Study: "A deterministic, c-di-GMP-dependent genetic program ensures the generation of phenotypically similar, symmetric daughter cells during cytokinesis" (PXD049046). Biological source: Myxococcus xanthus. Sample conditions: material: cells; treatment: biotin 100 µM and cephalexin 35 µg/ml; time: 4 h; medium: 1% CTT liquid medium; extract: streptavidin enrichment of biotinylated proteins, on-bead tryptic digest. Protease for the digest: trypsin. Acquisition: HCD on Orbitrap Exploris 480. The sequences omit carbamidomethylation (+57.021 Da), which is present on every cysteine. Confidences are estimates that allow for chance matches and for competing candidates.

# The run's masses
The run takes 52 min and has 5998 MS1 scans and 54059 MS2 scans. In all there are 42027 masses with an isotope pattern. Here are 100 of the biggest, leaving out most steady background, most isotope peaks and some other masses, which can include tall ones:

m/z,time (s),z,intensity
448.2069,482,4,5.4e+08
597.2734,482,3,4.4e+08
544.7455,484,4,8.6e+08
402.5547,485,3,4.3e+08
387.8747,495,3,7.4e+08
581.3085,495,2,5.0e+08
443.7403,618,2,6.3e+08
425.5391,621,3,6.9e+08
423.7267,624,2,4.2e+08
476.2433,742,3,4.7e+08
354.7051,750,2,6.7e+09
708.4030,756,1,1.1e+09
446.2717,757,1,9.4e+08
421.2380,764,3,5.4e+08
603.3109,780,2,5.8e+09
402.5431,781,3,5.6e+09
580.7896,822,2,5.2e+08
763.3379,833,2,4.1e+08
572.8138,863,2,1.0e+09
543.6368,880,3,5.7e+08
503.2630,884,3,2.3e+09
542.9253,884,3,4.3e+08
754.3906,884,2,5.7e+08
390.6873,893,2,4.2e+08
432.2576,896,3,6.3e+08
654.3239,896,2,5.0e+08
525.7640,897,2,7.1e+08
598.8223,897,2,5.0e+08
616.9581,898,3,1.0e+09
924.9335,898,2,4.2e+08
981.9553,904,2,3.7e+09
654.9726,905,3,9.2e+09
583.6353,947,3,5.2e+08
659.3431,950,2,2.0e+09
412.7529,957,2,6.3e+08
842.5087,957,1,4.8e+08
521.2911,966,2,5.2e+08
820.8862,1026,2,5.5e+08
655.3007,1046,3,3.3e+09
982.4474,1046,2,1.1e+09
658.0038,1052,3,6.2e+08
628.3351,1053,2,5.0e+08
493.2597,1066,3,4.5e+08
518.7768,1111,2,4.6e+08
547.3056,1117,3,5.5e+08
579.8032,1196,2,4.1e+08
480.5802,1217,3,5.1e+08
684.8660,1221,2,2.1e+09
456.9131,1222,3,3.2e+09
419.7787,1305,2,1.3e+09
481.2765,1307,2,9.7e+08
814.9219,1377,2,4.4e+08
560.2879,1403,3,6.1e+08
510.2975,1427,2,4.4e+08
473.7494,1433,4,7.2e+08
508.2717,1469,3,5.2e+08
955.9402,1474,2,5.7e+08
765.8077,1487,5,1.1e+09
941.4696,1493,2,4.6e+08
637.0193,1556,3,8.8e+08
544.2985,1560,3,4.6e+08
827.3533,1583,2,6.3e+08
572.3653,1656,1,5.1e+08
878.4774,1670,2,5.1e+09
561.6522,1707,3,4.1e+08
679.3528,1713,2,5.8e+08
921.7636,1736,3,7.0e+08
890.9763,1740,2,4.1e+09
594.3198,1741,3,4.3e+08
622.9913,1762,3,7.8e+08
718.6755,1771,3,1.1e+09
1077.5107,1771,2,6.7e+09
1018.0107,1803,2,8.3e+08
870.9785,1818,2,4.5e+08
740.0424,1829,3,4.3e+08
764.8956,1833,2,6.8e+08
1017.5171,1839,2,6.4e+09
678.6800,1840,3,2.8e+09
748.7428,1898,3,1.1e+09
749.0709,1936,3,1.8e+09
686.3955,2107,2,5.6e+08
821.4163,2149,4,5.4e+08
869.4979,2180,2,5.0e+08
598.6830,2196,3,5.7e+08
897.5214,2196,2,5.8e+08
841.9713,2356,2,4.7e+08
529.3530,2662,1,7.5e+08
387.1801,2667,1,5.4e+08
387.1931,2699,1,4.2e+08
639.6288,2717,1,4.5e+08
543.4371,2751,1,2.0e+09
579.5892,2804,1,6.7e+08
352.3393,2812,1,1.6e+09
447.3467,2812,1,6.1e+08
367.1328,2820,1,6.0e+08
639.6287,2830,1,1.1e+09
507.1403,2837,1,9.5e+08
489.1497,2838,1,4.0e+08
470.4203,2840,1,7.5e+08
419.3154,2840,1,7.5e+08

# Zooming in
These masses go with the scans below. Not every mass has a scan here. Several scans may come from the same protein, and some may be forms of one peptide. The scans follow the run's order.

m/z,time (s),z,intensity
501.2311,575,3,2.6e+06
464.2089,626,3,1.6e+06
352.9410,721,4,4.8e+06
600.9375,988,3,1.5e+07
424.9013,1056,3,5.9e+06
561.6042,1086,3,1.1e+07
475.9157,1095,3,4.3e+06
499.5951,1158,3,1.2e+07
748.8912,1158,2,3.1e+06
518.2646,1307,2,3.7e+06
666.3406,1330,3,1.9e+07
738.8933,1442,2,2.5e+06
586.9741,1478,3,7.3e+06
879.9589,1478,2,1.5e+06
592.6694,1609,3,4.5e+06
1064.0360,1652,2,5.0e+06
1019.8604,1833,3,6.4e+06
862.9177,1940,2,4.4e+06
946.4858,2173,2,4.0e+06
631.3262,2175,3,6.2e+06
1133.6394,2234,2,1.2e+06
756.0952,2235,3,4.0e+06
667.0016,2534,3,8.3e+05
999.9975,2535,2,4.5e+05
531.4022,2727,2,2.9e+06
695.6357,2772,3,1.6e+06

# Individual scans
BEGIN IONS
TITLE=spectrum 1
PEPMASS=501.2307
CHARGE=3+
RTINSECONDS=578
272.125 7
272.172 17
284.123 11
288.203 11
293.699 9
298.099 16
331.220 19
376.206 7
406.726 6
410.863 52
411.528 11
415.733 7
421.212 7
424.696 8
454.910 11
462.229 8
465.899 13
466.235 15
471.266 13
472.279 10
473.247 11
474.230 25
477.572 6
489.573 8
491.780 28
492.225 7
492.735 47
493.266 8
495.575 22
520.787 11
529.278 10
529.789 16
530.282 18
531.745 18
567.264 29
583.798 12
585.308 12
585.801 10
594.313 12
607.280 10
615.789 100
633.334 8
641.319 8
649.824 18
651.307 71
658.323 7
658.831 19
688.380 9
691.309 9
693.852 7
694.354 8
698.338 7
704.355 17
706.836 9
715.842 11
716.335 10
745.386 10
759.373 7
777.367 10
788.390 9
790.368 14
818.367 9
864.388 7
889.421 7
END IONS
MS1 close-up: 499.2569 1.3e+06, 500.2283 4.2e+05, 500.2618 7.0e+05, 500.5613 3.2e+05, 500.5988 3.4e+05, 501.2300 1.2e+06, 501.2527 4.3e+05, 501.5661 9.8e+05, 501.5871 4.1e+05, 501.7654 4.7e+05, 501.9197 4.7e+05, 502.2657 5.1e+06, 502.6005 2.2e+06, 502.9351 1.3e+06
Match: AEAPADVASEDDRR, strong
Protein: Calcineurin-like phosphoesterase domain-containing protein (MXAN_4186, Q1D4R2)
Peak labels: b3 (272.125) | internal PAD (284.123) | y2 (331.220) | y11^3 (410.863) | y7^2 (424.696) | y8^2 (474.230) | y9^2 (531.745) | y10^2 (567.264) | y11-17^2 (607.280) | y11^2 (615.789) | y12^2 (651.307)

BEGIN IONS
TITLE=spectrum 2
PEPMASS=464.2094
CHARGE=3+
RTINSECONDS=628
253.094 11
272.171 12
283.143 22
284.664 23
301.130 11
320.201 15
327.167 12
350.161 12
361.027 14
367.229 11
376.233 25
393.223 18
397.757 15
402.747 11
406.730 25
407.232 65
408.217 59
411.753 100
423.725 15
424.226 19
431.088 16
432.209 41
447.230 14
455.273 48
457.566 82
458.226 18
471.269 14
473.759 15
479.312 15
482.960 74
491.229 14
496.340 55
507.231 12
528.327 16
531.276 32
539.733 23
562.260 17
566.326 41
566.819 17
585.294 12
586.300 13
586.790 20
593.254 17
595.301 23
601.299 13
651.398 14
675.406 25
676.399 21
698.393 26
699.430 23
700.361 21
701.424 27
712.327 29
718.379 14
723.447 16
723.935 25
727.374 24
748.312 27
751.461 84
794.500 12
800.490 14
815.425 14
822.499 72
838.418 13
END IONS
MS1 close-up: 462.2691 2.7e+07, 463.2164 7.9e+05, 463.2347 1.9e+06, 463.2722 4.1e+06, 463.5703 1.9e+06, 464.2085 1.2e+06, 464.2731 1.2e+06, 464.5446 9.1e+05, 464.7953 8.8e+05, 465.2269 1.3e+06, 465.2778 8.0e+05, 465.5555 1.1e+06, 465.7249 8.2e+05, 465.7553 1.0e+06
Match: YDVDSDETYRK, weak
Protein: Cysteine desulfurase IscS (iscS, Q1D2G6), if the peptide is right
Peak labels: y8^2 (507.231)

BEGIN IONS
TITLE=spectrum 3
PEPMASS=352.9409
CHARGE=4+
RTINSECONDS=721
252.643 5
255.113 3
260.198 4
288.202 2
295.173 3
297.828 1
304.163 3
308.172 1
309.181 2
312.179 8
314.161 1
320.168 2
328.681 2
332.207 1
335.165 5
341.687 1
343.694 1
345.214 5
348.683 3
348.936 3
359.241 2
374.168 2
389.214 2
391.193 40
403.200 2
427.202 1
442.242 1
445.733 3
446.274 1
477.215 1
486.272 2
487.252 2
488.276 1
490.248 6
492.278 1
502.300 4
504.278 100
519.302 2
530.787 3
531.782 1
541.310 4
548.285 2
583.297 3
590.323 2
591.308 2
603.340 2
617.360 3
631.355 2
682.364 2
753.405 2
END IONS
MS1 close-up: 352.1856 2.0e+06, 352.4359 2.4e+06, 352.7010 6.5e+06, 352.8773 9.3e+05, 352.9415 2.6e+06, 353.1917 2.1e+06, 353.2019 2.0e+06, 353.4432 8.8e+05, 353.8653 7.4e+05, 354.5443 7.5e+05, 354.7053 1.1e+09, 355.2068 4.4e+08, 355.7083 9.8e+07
Match: unknown

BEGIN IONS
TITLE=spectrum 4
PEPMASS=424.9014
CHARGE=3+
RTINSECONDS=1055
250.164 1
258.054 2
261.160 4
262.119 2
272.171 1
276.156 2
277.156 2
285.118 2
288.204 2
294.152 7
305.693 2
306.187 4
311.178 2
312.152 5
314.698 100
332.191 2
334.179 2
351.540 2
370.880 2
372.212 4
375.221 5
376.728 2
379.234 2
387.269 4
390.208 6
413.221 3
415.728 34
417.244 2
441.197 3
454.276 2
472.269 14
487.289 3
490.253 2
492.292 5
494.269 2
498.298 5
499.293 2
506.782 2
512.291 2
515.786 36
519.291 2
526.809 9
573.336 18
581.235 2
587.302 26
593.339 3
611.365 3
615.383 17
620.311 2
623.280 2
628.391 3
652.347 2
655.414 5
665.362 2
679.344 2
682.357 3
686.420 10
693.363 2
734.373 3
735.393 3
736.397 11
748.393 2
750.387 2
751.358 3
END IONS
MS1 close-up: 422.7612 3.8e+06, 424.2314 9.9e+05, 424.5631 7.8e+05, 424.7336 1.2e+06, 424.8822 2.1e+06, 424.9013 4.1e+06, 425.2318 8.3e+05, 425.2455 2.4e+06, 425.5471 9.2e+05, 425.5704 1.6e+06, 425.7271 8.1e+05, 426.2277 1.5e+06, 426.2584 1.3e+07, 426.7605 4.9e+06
Match: ELSLSDPSLRR, very strong
Protein: ABC transporter ATP-binding protein (HNV28_35485, A0A7Y4IQP2)
Peak labels: y5-18^2 (305.693) | y5-17^2 (306.187) | b3-18 (312.152) | y5^2 (314.698) | y6^2 (372.212) | y7^2 (415.728) | internal PSLR (454.276) | y8^2 (472.269) | y9-18^2 (506.782) | y9^2 (515.786) | y5-17 (611.365) | y5 (628.391)

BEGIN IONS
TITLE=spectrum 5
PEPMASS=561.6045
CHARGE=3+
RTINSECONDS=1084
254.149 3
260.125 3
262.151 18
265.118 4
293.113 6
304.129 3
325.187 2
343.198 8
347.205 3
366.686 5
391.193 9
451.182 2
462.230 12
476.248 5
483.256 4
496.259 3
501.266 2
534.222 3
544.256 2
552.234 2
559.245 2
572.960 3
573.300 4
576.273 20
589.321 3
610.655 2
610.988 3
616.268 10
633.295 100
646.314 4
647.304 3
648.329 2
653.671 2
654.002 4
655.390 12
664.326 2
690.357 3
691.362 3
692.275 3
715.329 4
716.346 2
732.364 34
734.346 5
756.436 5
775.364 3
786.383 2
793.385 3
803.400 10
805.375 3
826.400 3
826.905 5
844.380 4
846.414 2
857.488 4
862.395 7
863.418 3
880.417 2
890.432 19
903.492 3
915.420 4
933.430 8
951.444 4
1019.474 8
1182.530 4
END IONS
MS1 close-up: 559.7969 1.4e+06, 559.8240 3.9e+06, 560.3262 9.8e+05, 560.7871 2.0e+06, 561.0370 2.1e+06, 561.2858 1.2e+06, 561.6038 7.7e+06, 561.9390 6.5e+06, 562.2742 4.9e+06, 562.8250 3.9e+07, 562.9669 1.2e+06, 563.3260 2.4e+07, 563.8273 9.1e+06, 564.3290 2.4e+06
Match: ATEGTSVFASRDEAGGK, moderate
Protein: Glycosyl hydrolase (MXAN_7450, Q1CVL8), if the peptide is right
Peak labels: y7^2 (366.686) | y6-17 (559.245) | y6 (576.273) | b7 (646.314) | y7-17 (715.329) | y7 (732.364) | b8-18 (775.364) | b8 (793.385) | b9-18 (846.414) | y9 (890.432) | b10-18 (933.430) | b10 (951.444) | y10-18 (1019.474)

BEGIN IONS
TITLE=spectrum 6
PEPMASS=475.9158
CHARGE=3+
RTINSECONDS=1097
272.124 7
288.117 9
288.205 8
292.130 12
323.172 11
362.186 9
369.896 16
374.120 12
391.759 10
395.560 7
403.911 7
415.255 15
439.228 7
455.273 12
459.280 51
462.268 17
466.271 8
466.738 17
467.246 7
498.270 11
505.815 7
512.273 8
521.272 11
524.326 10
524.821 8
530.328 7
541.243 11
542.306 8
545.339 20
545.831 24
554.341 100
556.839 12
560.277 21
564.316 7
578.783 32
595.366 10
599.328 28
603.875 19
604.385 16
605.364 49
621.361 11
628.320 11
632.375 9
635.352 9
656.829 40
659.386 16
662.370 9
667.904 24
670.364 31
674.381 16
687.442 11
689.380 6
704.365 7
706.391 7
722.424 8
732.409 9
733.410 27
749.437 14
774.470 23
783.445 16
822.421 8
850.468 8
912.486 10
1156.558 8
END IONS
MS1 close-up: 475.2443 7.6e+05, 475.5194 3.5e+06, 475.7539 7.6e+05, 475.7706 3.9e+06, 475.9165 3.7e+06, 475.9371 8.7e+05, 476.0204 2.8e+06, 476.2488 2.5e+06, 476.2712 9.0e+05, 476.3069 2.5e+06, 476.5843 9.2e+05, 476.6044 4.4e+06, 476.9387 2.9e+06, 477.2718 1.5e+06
Match: LGVDEELAHSSIR, very strong
Protein: Cysteine desulfurase IscS (iscS, Q1D2G6)
Peak labels: internal GVD (272.124) | y2 (288.205) | internal DEE (374.120) | y4 (462.268) | y9-18^2 (512.273) | y9^2 (521.272) | y10^2 (578.783) | y5 (599.328) | y11^2 (628.320) | y12^2 (656.829) | y6 (670.364) | y7 (783.445) | y8 (912.486) | y10 (1156.558)

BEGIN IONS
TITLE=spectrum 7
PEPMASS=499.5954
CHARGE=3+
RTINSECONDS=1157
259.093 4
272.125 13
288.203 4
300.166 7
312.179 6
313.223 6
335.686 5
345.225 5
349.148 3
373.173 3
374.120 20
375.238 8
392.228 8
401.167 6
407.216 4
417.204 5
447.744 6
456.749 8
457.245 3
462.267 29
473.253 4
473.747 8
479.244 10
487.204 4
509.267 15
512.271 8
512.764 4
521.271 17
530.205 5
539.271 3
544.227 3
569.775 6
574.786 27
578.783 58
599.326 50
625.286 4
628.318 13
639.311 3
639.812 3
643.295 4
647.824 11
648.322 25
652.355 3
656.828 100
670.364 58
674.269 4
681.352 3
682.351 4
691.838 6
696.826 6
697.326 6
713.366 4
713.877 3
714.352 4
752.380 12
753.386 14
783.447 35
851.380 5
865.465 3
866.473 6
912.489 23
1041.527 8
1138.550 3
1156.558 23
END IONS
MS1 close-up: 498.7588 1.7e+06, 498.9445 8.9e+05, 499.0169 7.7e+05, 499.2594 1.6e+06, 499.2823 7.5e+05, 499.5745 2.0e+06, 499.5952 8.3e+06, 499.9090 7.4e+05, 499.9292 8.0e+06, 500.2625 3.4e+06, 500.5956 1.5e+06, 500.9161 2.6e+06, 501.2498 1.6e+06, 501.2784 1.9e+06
Compared with scan 6, this peptide measures about 71.04 Da heavier. Recurring here: that scan's y6, y7, y8, y9^2, y10, y10^2, y11^2 and y12^2.
Match: ALGVDEELAHSSIR, very strong
Protein: Cysteine desulfurase IscS (iscS, Q1D2G6)
Peak labels: internal EE (259.093) | internal GVD (272.125) | y2 (288.203) | y5^2 (300.166) | y6^2 (335.686) | internal DEE (374.120) | y3 (375.238) | y7^2 (392.228) | internal GVDE (401.167) | y8-18^2 (447.744) | y8^2 (456.749) | y4 (462.267) | internal DEEL (487.204) | y9^2 (521.271) | y10-18^2 (569.775) | y10^2 (578.783) | y5 (599.326) | y11^2 (628.318) | y12-18^2 (647.824) | y6-18 (652.355) | y12^2 (656.828) | y6 (670.364) | y13^2 (713.366) | y7 (783.447) | y8 (912.489) | y9 (1041.527) | y10-18 (1138.550) | y10 (1156.558)

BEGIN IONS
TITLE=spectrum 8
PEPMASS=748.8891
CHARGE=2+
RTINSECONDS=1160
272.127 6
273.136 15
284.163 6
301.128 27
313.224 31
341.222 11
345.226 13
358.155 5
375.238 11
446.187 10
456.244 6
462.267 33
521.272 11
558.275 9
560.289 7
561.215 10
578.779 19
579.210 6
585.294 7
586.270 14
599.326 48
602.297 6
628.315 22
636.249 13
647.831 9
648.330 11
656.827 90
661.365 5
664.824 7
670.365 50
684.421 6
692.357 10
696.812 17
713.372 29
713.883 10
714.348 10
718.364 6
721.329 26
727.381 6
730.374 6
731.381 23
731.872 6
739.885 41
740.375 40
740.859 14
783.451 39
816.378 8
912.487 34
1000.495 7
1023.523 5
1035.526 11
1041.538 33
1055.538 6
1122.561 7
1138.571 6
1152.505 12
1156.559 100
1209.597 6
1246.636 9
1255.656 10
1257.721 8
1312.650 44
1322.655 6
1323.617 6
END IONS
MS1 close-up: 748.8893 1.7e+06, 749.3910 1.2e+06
Same neutral mass as scan 7, at another charge and at about the same time. Recurring here: that scan's y8, y9, y9^2, y10, y10^2, y11^2, y12^2 and y13^2.
Match: ALGVDEELAHSSIR, very strong
Protein: Cysteine desulfurase IscS (iscS, Q1D2G6)
Peak labels: internal GVD (272.127) | a4 (313.224) | b4 (341.222) | y3 (375.238) | b5 (456.244) | y4 (462.267) | y9^2 (521.272) | y10^2 (578.779) | b6 (585.294) | y5 (599.326) | y11^2 (628.315) | y12-18^2 (647.831) | y12-18^2 M+1 (648.330) | y12^2 (656.827) | y6 (670.365) | y13^2 (713.372) | precursor-18^2 (739.885) | precursor-17^2 (740.375) | y7 (783.451) | y8 (912.487) | y9-18 (1023.523) | b10 (1035.526) | y9 (1041.538) | b11 (1122.561) | y10-18 (1138.571) | y10 (1156.559) | b12 (1209.597) | y12 (1312.650) | b13 (1322.655)

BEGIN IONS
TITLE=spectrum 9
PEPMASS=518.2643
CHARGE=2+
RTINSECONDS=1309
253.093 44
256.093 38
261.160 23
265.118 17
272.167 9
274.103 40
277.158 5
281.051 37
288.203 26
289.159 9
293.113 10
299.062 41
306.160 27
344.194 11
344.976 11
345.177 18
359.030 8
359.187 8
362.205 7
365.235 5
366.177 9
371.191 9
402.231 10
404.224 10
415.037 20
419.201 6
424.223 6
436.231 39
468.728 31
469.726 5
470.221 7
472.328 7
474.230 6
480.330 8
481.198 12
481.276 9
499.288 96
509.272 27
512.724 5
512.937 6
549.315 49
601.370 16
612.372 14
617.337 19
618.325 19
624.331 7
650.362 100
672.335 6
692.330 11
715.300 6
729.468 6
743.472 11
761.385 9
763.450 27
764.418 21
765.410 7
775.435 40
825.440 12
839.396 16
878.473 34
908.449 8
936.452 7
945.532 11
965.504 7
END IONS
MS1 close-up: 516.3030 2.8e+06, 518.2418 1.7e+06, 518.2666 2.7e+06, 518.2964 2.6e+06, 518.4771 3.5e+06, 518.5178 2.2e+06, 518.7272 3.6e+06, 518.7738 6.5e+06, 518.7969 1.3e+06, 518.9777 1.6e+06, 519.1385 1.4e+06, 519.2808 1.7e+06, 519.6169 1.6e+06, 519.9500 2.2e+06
Match: VPFDVEAMK, strong
Protein: Cysteine desulfurase IscS (iscS, Q1D2G6)
Peak labels: y5^2 (289.159) | b3 (344.194) | y8^2 (468.728) | y6 (692.330) | y7 (839.396) | y8 (936.452)
Probably mixed in: ASDLTIFNR (2+, m/z 518.77): b3 (274.103) | y3 (436.231) | y4 (549.315) | y5 (650.362) | y6 (763.450) | y7 (878.473) | y8 (965.504)

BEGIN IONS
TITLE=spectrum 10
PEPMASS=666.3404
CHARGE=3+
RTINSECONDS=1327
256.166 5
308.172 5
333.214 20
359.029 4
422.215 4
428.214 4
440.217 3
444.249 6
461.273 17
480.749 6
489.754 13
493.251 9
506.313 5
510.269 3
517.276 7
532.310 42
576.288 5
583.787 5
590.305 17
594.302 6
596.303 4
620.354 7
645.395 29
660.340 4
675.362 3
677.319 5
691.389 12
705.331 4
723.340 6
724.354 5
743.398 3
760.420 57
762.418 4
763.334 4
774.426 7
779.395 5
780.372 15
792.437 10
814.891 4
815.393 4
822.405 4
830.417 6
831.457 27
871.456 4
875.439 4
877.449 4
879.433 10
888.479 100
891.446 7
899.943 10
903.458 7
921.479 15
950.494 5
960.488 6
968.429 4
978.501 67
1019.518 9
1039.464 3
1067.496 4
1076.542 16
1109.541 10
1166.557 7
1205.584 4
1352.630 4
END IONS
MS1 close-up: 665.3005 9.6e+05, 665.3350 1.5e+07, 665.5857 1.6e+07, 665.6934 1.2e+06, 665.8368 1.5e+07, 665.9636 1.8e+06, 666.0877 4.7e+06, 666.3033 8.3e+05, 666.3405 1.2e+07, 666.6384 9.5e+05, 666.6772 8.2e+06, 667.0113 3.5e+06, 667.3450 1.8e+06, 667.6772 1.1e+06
Match: VVGIHNATEGMGADLAQSVK, very strong
Protein: DUF676 domain-containing protein (MXAN_2037, Q1DAQ6)
Peak labels: b3 (256.166) | internal GIH (308.172) | y3 (333.214) | internal GIHN (422.215) | internal DLAQ (428.214) | y4-17 (444.249) | y4 (461.273) | b10-18^2 (480.749) | b10^2 (489.754) | b5 (506.313) | y10^2 (510.269) | y5 (532.310) | b12^2 (583.787) | b6 (620.354) | y6 (645.395) | precursor-18^3 (660.340) | b7 (691.389) | b15-18^2 (724.354) | y7-17 (743.398) | y7 (760.420) | b8-18 (774.426) | b8 (792.437) | y16^2 (814.891) | y16^2 M+1 (815.393) | y8 (831.457) | y9-17 (871.456) | y9 (888.479) | y18^2 (899.943) | b9 (921.479) | b10-18 (960.488) | b10 (978.501) | y10 (1019.518) | y11 (1076.542) | b11 (1109.541) | b12 (1166.557) | y12 (1205.584) | b14 (1352.630)

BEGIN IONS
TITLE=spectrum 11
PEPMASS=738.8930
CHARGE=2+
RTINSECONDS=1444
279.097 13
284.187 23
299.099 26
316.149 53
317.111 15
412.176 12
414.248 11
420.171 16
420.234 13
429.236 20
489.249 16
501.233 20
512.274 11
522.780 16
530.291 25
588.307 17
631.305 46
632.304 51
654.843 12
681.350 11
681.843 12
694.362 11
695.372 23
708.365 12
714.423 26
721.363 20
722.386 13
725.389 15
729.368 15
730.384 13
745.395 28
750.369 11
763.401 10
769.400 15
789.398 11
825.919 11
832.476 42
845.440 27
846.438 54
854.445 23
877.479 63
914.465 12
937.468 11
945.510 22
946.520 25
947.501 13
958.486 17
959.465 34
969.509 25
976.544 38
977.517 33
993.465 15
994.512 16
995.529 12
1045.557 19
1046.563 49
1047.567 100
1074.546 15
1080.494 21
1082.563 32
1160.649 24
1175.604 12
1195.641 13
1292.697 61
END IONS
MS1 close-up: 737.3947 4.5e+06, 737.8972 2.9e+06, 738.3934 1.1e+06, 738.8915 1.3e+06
Match: NDSLAVYAITQGPK, strong
Protein: Adventurous gliding motility protein U (aglU, Q84F97)
Peak labels: b3-18 (299.099) | b3 (317.111) | b4-18 (412.176) | b5 (501.233) | y5-18 (512.274) | y5 (530.291) | y7 (714.423) | precursor-17^2 (730.384) | y8 (877.479) | b9 (947.501) | y9 (976.544) | y10 (1047.567) | y11 (1160.649)
Probably mixed in: SDIITVTLPDGSQK (2+, m/z 737.39): b3 (316.149) | b4 (429.236) | y6 (631.305) | y8 (845.440) | y10 (1045.557)

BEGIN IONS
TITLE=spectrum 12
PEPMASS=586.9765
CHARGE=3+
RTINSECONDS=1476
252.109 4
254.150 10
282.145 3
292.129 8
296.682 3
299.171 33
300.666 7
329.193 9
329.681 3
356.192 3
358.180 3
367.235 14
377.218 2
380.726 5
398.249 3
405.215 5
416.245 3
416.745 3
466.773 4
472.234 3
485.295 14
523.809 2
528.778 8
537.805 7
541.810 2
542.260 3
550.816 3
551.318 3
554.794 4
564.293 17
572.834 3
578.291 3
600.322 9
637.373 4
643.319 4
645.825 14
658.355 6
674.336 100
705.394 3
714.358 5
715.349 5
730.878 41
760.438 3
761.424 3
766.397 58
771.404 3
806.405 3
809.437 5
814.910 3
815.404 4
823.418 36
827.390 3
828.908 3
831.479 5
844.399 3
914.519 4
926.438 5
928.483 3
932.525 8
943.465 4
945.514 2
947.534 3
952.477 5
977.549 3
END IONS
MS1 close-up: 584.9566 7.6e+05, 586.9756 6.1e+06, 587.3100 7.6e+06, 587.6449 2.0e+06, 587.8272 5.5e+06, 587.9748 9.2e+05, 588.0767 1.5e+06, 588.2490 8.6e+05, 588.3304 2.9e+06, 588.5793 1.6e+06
Match: INALGYALVEDDRPGR, very strong
Protein: Ribonuclease Z (rnz, Q1DEJ2)
Peak labels: b3-17 (282.145) | internal GYA (292.129) | b3 (299.171) | y5^2 (300.666) | y3 (329.193) | internal NALG (356.192) | y6^2 (358.180) | internal ALGY (405.215) | y8^2 (472.234) | y4 (485.295) | y9^2 (528.778) | y10^2 (564.293) | y5 (600.322) | y11^2 (645.825) | y12^2 (674.336) | y6 (715.349) | y13^2 (730.878) | y14^2 (766.397) | y15-17^2 (814.910) | y15^2 (823.418) | y7 (844.399) | y8-17 (926.438) | y8 (943.465)

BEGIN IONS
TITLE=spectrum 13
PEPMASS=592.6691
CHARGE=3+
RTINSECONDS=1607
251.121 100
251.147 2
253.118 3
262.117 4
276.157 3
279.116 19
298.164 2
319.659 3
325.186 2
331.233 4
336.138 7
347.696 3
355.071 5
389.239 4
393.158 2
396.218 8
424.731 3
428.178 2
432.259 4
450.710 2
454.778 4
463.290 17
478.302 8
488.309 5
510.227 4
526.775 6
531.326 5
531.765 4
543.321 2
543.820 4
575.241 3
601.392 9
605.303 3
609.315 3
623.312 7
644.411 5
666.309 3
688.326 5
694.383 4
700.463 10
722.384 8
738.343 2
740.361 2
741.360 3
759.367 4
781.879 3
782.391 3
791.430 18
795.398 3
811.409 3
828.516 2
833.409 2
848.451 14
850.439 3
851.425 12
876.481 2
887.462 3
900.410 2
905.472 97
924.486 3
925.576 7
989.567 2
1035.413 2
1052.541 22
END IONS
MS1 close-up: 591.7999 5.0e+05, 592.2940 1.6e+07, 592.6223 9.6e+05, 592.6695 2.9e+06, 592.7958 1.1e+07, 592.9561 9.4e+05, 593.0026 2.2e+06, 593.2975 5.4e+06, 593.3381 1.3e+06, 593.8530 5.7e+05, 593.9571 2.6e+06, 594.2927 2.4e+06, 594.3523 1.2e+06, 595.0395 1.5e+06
Match: LDGHSIVEPQVIVLEK, very strong
Protein: Calcineurin-like phosphoesterase domain-containing protein (MXAN_4186, Q1D4R2)
Peak labels: y2 (276.157) | y3 (389.239) | y8-17^2 (454.778) | y8^2 (463.290) | y4 (488.309) | b5 (510.227) | y5 (601.392) | b6-18 (605.303) | b6 (623.312) | b13^2 (694.383) | y6 (700.463) | b7 (722.384) | y7 (828.516) | b8-18 (833.409) | b8 (851.425) | y8 (925.576)
Probably mixed in: MFGGPTDFLAK (2+, m/z 592.29): b2 (279.116) | y3 (331.233) | b3 (336.138) | b4 (393.158) | y4 (478.302) | y7 (791.430) | y8 (848.451) | y9 (905.472) | y10 (1052.541)

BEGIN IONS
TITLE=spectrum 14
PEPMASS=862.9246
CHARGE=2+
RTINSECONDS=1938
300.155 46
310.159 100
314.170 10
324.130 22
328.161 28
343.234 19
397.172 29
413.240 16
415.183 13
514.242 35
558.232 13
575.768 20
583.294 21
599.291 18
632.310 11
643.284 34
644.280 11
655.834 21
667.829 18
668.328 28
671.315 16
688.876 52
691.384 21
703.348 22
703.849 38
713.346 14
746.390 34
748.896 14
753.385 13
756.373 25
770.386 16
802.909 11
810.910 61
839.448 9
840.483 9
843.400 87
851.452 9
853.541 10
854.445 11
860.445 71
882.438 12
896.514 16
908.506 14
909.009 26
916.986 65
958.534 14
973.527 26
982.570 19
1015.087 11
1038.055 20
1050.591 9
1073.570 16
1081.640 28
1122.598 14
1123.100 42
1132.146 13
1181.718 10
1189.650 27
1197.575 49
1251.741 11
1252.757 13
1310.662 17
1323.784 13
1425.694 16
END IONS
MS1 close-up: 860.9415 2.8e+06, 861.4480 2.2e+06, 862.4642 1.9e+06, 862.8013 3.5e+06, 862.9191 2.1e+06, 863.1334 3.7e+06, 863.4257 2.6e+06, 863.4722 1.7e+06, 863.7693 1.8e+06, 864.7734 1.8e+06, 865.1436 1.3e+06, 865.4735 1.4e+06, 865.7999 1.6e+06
Match: EGIDLK[Biotin]SIEWTAH, strong
Protein: Cysteine desulfurase IscS (iscS, Q1D2G6)
Peak labels: b3 (300.155) | y3 (328.161) | b4-18 (397.172) | b4 (415.183) | y4 (514.242) | internal DLK[Biotin] (583.294) | y8^2 (599.291) | y5 (643.284) | y9^2 (655.834) | y10^2 (713.346) | y6 (756.373) | y7 (843.400) | a6 (854.445) | b6 (882.438) | y8 (1197.575) | y9 (1310.662) | y10 (1425.694)

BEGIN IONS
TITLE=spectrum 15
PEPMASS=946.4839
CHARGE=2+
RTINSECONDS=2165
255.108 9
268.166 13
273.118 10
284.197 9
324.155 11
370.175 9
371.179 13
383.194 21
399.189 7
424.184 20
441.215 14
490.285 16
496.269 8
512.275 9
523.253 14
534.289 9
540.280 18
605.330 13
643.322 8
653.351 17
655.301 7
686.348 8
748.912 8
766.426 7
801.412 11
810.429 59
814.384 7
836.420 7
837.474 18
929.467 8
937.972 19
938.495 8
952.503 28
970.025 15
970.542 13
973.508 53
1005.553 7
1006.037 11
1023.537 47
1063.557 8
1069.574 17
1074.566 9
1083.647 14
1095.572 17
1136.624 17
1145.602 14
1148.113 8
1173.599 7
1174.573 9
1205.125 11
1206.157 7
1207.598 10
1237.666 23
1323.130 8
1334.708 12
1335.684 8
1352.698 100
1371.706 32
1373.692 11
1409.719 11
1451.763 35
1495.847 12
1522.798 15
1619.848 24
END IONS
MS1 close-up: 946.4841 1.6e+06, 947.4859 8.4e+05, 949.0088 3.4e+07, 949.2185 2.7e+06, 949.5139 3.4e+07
Match: GTNPAVDTLADALYTEIK, moderate; GTNPAVDTLADALYTELK, very weak
Protein: DUF676 domain-containing protein (MXAN_2037, Q1DAQ6)
Peak labels under the best match: b3-18 (255.108) | internal PAV (268.166) | b3 (273.118) | b4 (370.175) | internal PAVD (383.194) | b5-17 (424.184) | b5 (441.215) | y4 (490.285) | y9^2 (512.275) | b6-17 (523.253) | b6 (540.280) | y5 (653.351) | b7 (655.301) | y6 (766.426) | y15-18^2 (801.412) | y15^2 (810.429) | y7 (837.474) | precursor-17^2 (937.972) | y8 (952.503) | y9 (1023.537) | y10 (1136.624) | y11 (1237.666) | y12-18 (1334.708) | y12-17 (1335.684) | y12 (1352.698) | y13 (1451.763) | y14 (1522.798) | y15 (1619.848)

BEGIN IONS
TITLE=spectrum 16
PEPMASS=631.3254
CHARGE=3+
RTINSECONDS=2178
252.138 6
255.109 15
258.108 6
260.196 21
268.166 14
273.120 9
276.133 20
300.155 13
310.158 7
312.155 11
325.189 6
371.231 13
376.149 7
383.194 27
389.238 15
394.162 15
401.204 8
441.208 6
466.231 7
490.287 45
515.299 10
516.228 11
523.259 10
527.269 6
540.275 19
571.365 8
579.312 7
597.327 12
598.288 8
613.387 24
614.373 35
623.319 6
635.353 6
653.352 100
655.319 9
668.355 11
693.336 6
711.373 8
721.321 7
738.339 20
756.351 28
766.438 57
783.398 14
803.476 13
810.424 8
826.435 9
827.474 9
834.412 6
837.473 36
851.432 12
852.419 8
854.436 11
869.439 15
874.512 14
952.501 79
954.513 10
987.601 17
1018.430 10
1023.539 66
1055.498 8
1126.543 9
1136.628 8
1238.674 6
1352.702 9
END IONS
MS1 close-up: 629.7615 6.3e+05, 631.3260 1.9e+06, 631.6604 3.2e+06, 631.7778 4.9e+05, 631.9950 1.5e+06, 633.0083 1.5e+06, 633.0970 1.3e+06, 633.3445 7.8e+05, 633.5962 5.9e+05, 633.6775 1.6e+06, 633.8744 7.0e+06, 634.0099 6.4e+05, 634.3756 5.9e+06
Match: GTNPAVDTLADALYTEIK, moderate; GTNPAVDTLADALYTELK, very weak
Protein: DUF676 domain-containing protein (MXAN_2037, Q1DAQ6)
Peak labels under the best match: b3-18 (255.109) | internal ADA (258.108) | y2 (260.196) | internal PAV (268.166) | b3 (273.120) | internal LAD (300.155) | y3-18 (371.231) | internal YTE-18 (376.149) | internal PAVD (383.194) | y3 (389.238) | internal YTE (394.162) | internal DTLA (401.204) | b5 (441.208) | y4 (490.287) | b6-17 (523.259) | b6 (540.275) | internal PAVDTL (597.327) | y5 (653.352) | b8-18 (738.339) | b8 (756.351) | y6 (766.438) | y15^2 (810.424) | y7 (837.473) | b9-18 (851.432) | b9-17 (852.419) | b9 (869.439) | y8 (952.501) | y9 (1023.539) | b11 (1055.498) | b12 (1126.543) | y10 (1136.628) | y12 (1352.702)

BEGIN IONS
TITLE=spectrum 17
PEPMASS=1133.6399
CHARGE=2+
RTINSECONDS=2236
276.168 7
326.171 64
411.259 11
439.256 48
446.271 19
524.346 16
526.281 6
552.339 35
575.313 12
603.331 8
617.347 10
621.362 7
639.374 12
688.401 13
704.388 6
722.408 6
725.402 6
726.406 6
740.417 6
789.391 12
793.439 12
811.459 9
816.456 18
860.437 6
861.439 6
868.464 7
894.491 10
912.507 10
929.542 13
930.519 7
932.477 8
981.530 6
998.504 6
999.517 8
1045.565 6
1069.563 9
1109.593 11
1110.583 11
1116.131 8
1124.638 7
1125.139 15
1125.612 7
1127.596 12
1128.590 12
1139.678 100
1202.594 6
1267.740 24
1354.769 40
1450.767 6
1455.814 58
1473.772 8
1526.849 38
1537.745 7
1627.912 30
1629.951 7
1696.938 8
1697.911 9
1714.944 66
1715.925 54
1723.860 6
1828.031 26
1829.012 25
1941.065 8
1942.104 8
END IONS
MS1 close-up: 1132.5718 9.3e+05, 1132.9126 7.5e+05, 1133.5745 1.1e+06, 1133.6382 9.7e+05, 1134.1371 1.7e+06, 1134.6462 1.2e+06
Match: PEVLLSTATSQPLLQLEGLTR, very strong
Protein: ABC transporter ATP-binding protein (HNV28_35485, A0A7Y4IQP2)
Peak labels: y2 (276.168) | b3 (326.171) | a4 (411.259) | b4 (439.256) | y4 (446.271) | a5 (524.346) | b5 (552.339) | y5 (575.313) | b6-18 (621.362) | b6 (639.374) | y6 (688.401) | b7-18 (722.408) | b7 (740.417) | b8-18 (793.439) | b8 (811.459) | y7 (816.456) | b9-18 (894.491) | b9 (912.507) | y8 (929.542) | b10-18 (981.530) | b11-18 (1109.593) | b11-17 (1110.583) | precursor-18^2 (1124.638) | precursor-17^2 (1125.139) | b11 (1127.596) | b11 M+1 (1128.590) | y10 (1139.678) | y11 (1267.740) | y12 (1354.769) | y13 (1455.814) | y14 (1526.849) | y15 (1627.912) | y16-18 (1696.938) | y16-17 (1697.911) | y16 (1714.944) | y17 (1828.031)

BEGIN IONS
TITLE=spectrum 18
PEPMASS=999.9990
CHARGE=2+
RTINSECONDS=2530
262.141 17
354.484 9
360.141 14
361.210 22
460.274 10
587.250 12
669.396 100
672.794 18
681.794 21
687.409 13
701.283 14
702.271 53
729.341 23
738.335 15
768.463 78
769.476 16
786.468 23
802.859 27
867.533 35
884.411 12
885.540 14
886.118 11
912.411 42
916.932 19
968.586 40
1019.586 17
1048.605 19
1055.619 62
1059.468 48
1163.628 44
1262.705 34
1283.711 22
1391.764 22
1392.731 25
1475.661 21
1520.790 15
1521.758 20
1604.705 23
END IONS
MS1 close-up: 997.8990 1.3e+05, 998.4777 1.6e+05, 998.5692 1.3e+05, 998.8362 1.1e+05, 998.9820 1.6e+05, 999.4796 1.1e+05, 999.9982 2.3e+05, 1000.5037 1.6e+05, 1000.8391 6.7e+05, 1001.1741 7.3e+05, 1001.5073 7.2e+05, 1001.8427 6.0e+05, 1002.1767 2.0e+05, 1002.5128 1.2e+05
Match: FTTEEEVDYVVNLVVDK, very strong
Protein: Cysteine desulfurase IscS (iscS, Q1D2G6)
Peak labels: y2 (262.141) | internal TEE (360.141) | y3 (361.210) | y4 (460.274) | y6-18 (669.396) | y6 (687.409) | y7-18 (768.463) | y7 (786.468) | y8-18 (867.533) | y8 (885.540) | y9 (1048.605) | y10 (1163.628) | y11 (1262.705) | y12 (1391.764) | y13 (1520.790)
Probably mixed in: RDDAEDPIFSDTLELDLSTVVPSLAGPK (3+, m/z 1000.84): b6 (702.271) | b8 (912.411) | y10 (968.586) | y11 (1055.619) | b13 (1475.661) | b14 (1604.705)

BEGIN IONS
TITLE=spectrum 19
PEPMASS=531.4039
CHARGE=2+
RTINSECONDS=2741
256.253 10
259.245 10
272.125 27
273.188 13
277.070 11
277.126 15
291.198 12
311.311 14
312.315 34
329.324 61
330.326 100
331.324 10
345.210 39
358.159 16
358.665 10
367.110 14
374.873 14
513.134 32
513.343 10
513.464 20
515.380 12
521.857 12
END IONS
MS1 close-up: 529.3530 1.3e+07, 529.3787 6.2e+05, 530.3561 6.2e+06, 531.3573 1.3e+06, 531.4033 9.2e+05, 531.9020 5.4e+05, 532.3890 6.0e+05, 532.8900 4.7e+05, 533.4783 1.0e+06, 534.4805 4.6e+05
Match: no reliable match

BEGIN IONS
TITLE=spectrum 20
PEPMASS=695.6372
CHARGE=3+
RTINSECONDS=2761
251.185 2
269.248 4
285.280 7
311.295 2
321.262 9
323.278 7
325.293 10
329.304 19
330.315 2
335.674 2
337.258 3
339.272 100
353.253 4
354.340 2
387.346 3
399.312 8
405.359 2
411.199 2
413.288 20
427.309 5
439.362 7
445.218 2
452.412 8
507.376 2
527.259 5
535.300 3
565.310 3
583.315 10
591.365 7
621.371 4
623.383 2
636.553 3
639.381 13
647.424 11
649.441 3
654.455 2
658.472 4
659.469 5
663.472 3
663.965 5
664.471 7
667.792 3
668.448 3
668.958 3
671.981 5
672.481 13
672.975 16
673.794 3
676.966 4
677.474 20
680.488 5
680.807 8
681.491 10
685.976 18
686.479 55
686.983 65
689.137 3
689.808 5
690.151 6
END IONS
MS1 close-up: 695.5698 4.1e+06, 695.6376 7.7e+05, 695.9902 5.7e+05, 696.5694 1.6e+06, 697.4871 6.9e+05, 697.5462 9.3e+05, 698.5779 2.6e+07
Match: unassigned

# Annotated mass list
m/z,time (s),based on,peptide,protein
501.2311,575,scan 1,AEAPADVASEDDRR,Calcineurin-like phosphoesterase domain-containing protein (Q1D4R2)
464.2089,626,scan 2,YDVDSDETYRK (uncertain),"iscS, if the peptide is right"
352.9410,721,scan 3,unknown,-
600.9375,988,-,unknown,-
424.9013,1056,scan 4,ELSLSDPSLRR,ABC transporter ATP-binding protein (A0A7Y4IQP2)
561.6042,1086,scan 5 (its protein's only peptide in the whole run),ATEGTSVFASRDEAGGK (uncertain),"Glycosyl hydrolase (Q1CVL8), if the peptide is right (rests on one peptide)"
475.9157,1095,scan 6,LGVDEELAHSSIR,iscS
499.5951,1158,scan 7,ALGVDEELAHSSIR,iscS
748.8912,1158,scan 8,ALGVDEELAHSSIR,iscS
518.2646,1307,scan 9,VPFDVEAMK,iscS
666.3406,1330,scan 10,VVGIHNATEGMGADLAQSVK,DUF676 domain-containing protein (Q1DAQ6)
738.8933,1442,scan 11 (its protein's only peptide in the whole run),NDSLAVYAITQGPK,aglU (rests on one peptide)
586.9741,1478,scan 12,INALGYALVEDDRPGR,rnz
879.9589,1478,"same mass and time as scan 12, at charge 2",INALGYALVEDDRPGR,rnz
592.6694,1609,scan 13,LDGHSIVEPQVIVLEK,Calcineurin-like phosphoesterase domain-containing protein (Q1D4R2)
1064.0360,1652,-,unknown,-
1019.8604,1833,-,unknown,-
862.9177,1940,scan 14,EGIDLK[Biotin]SIEWTAH,iscS
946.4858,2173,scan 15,GTNPAVDTLADALYTEIK (I or L uncertain),DUF676 domain-containing protein (Q1DAQ6)
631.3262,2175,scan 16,GTNPAVDTLADALYTEIK (I or L uncertain),DUF676 domain-containing protein (Q1DAQ6)
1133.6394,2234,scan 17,PEVLLSTATSQPLLQLEGLTR,ABC transporter ATP-binding protein (A0A7Y4IQP2)
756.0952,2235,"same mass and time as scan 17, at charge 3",PEVLLSTATSQPLLQLEGLTR,ABC transporter ATP-binding protein (A0A7Y4IQP2)
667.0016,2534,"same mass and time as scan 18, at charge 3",FTTEEEVDYVVNLVVDK,iscS
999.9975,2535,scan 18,FTTEEEVDYVVNLVVDK,iscS
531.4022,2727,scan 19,unknown,-
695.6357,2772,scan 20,unknown,-

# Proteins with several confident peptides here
- Scans 1 and 13: 2 peptides of Calcineurin-like phosphoesterase domain-containing protein (MXAN_4186, Q1D4R2). These scans cover residues 83-96 and 200-215 of its 223 residues.
- Scans 4 and 17: 2 peptides of ABC transporter ATP-binding protein (HNV28_35485, A0A7Y4IQP2). These scans cover residues 2-22 and 77-87 of its 330 residues.
- Scans 6, 7, 8, 9, 14 and 18: 5 peptides of Cysteine desulfurase IscS (iscS, Q1D2G6). These scans cover residues 241-249, 395-408, 414-430 and 446-458 of its 458 residues. Scan 2 may belong here too.
- Scans 10, 15 and 16: 2 peptides of DUF676 domain-containing protein (MXAN_2037, Q1DAQ6). These scans cover residues 154-173 and 179-196 of its 332 residues.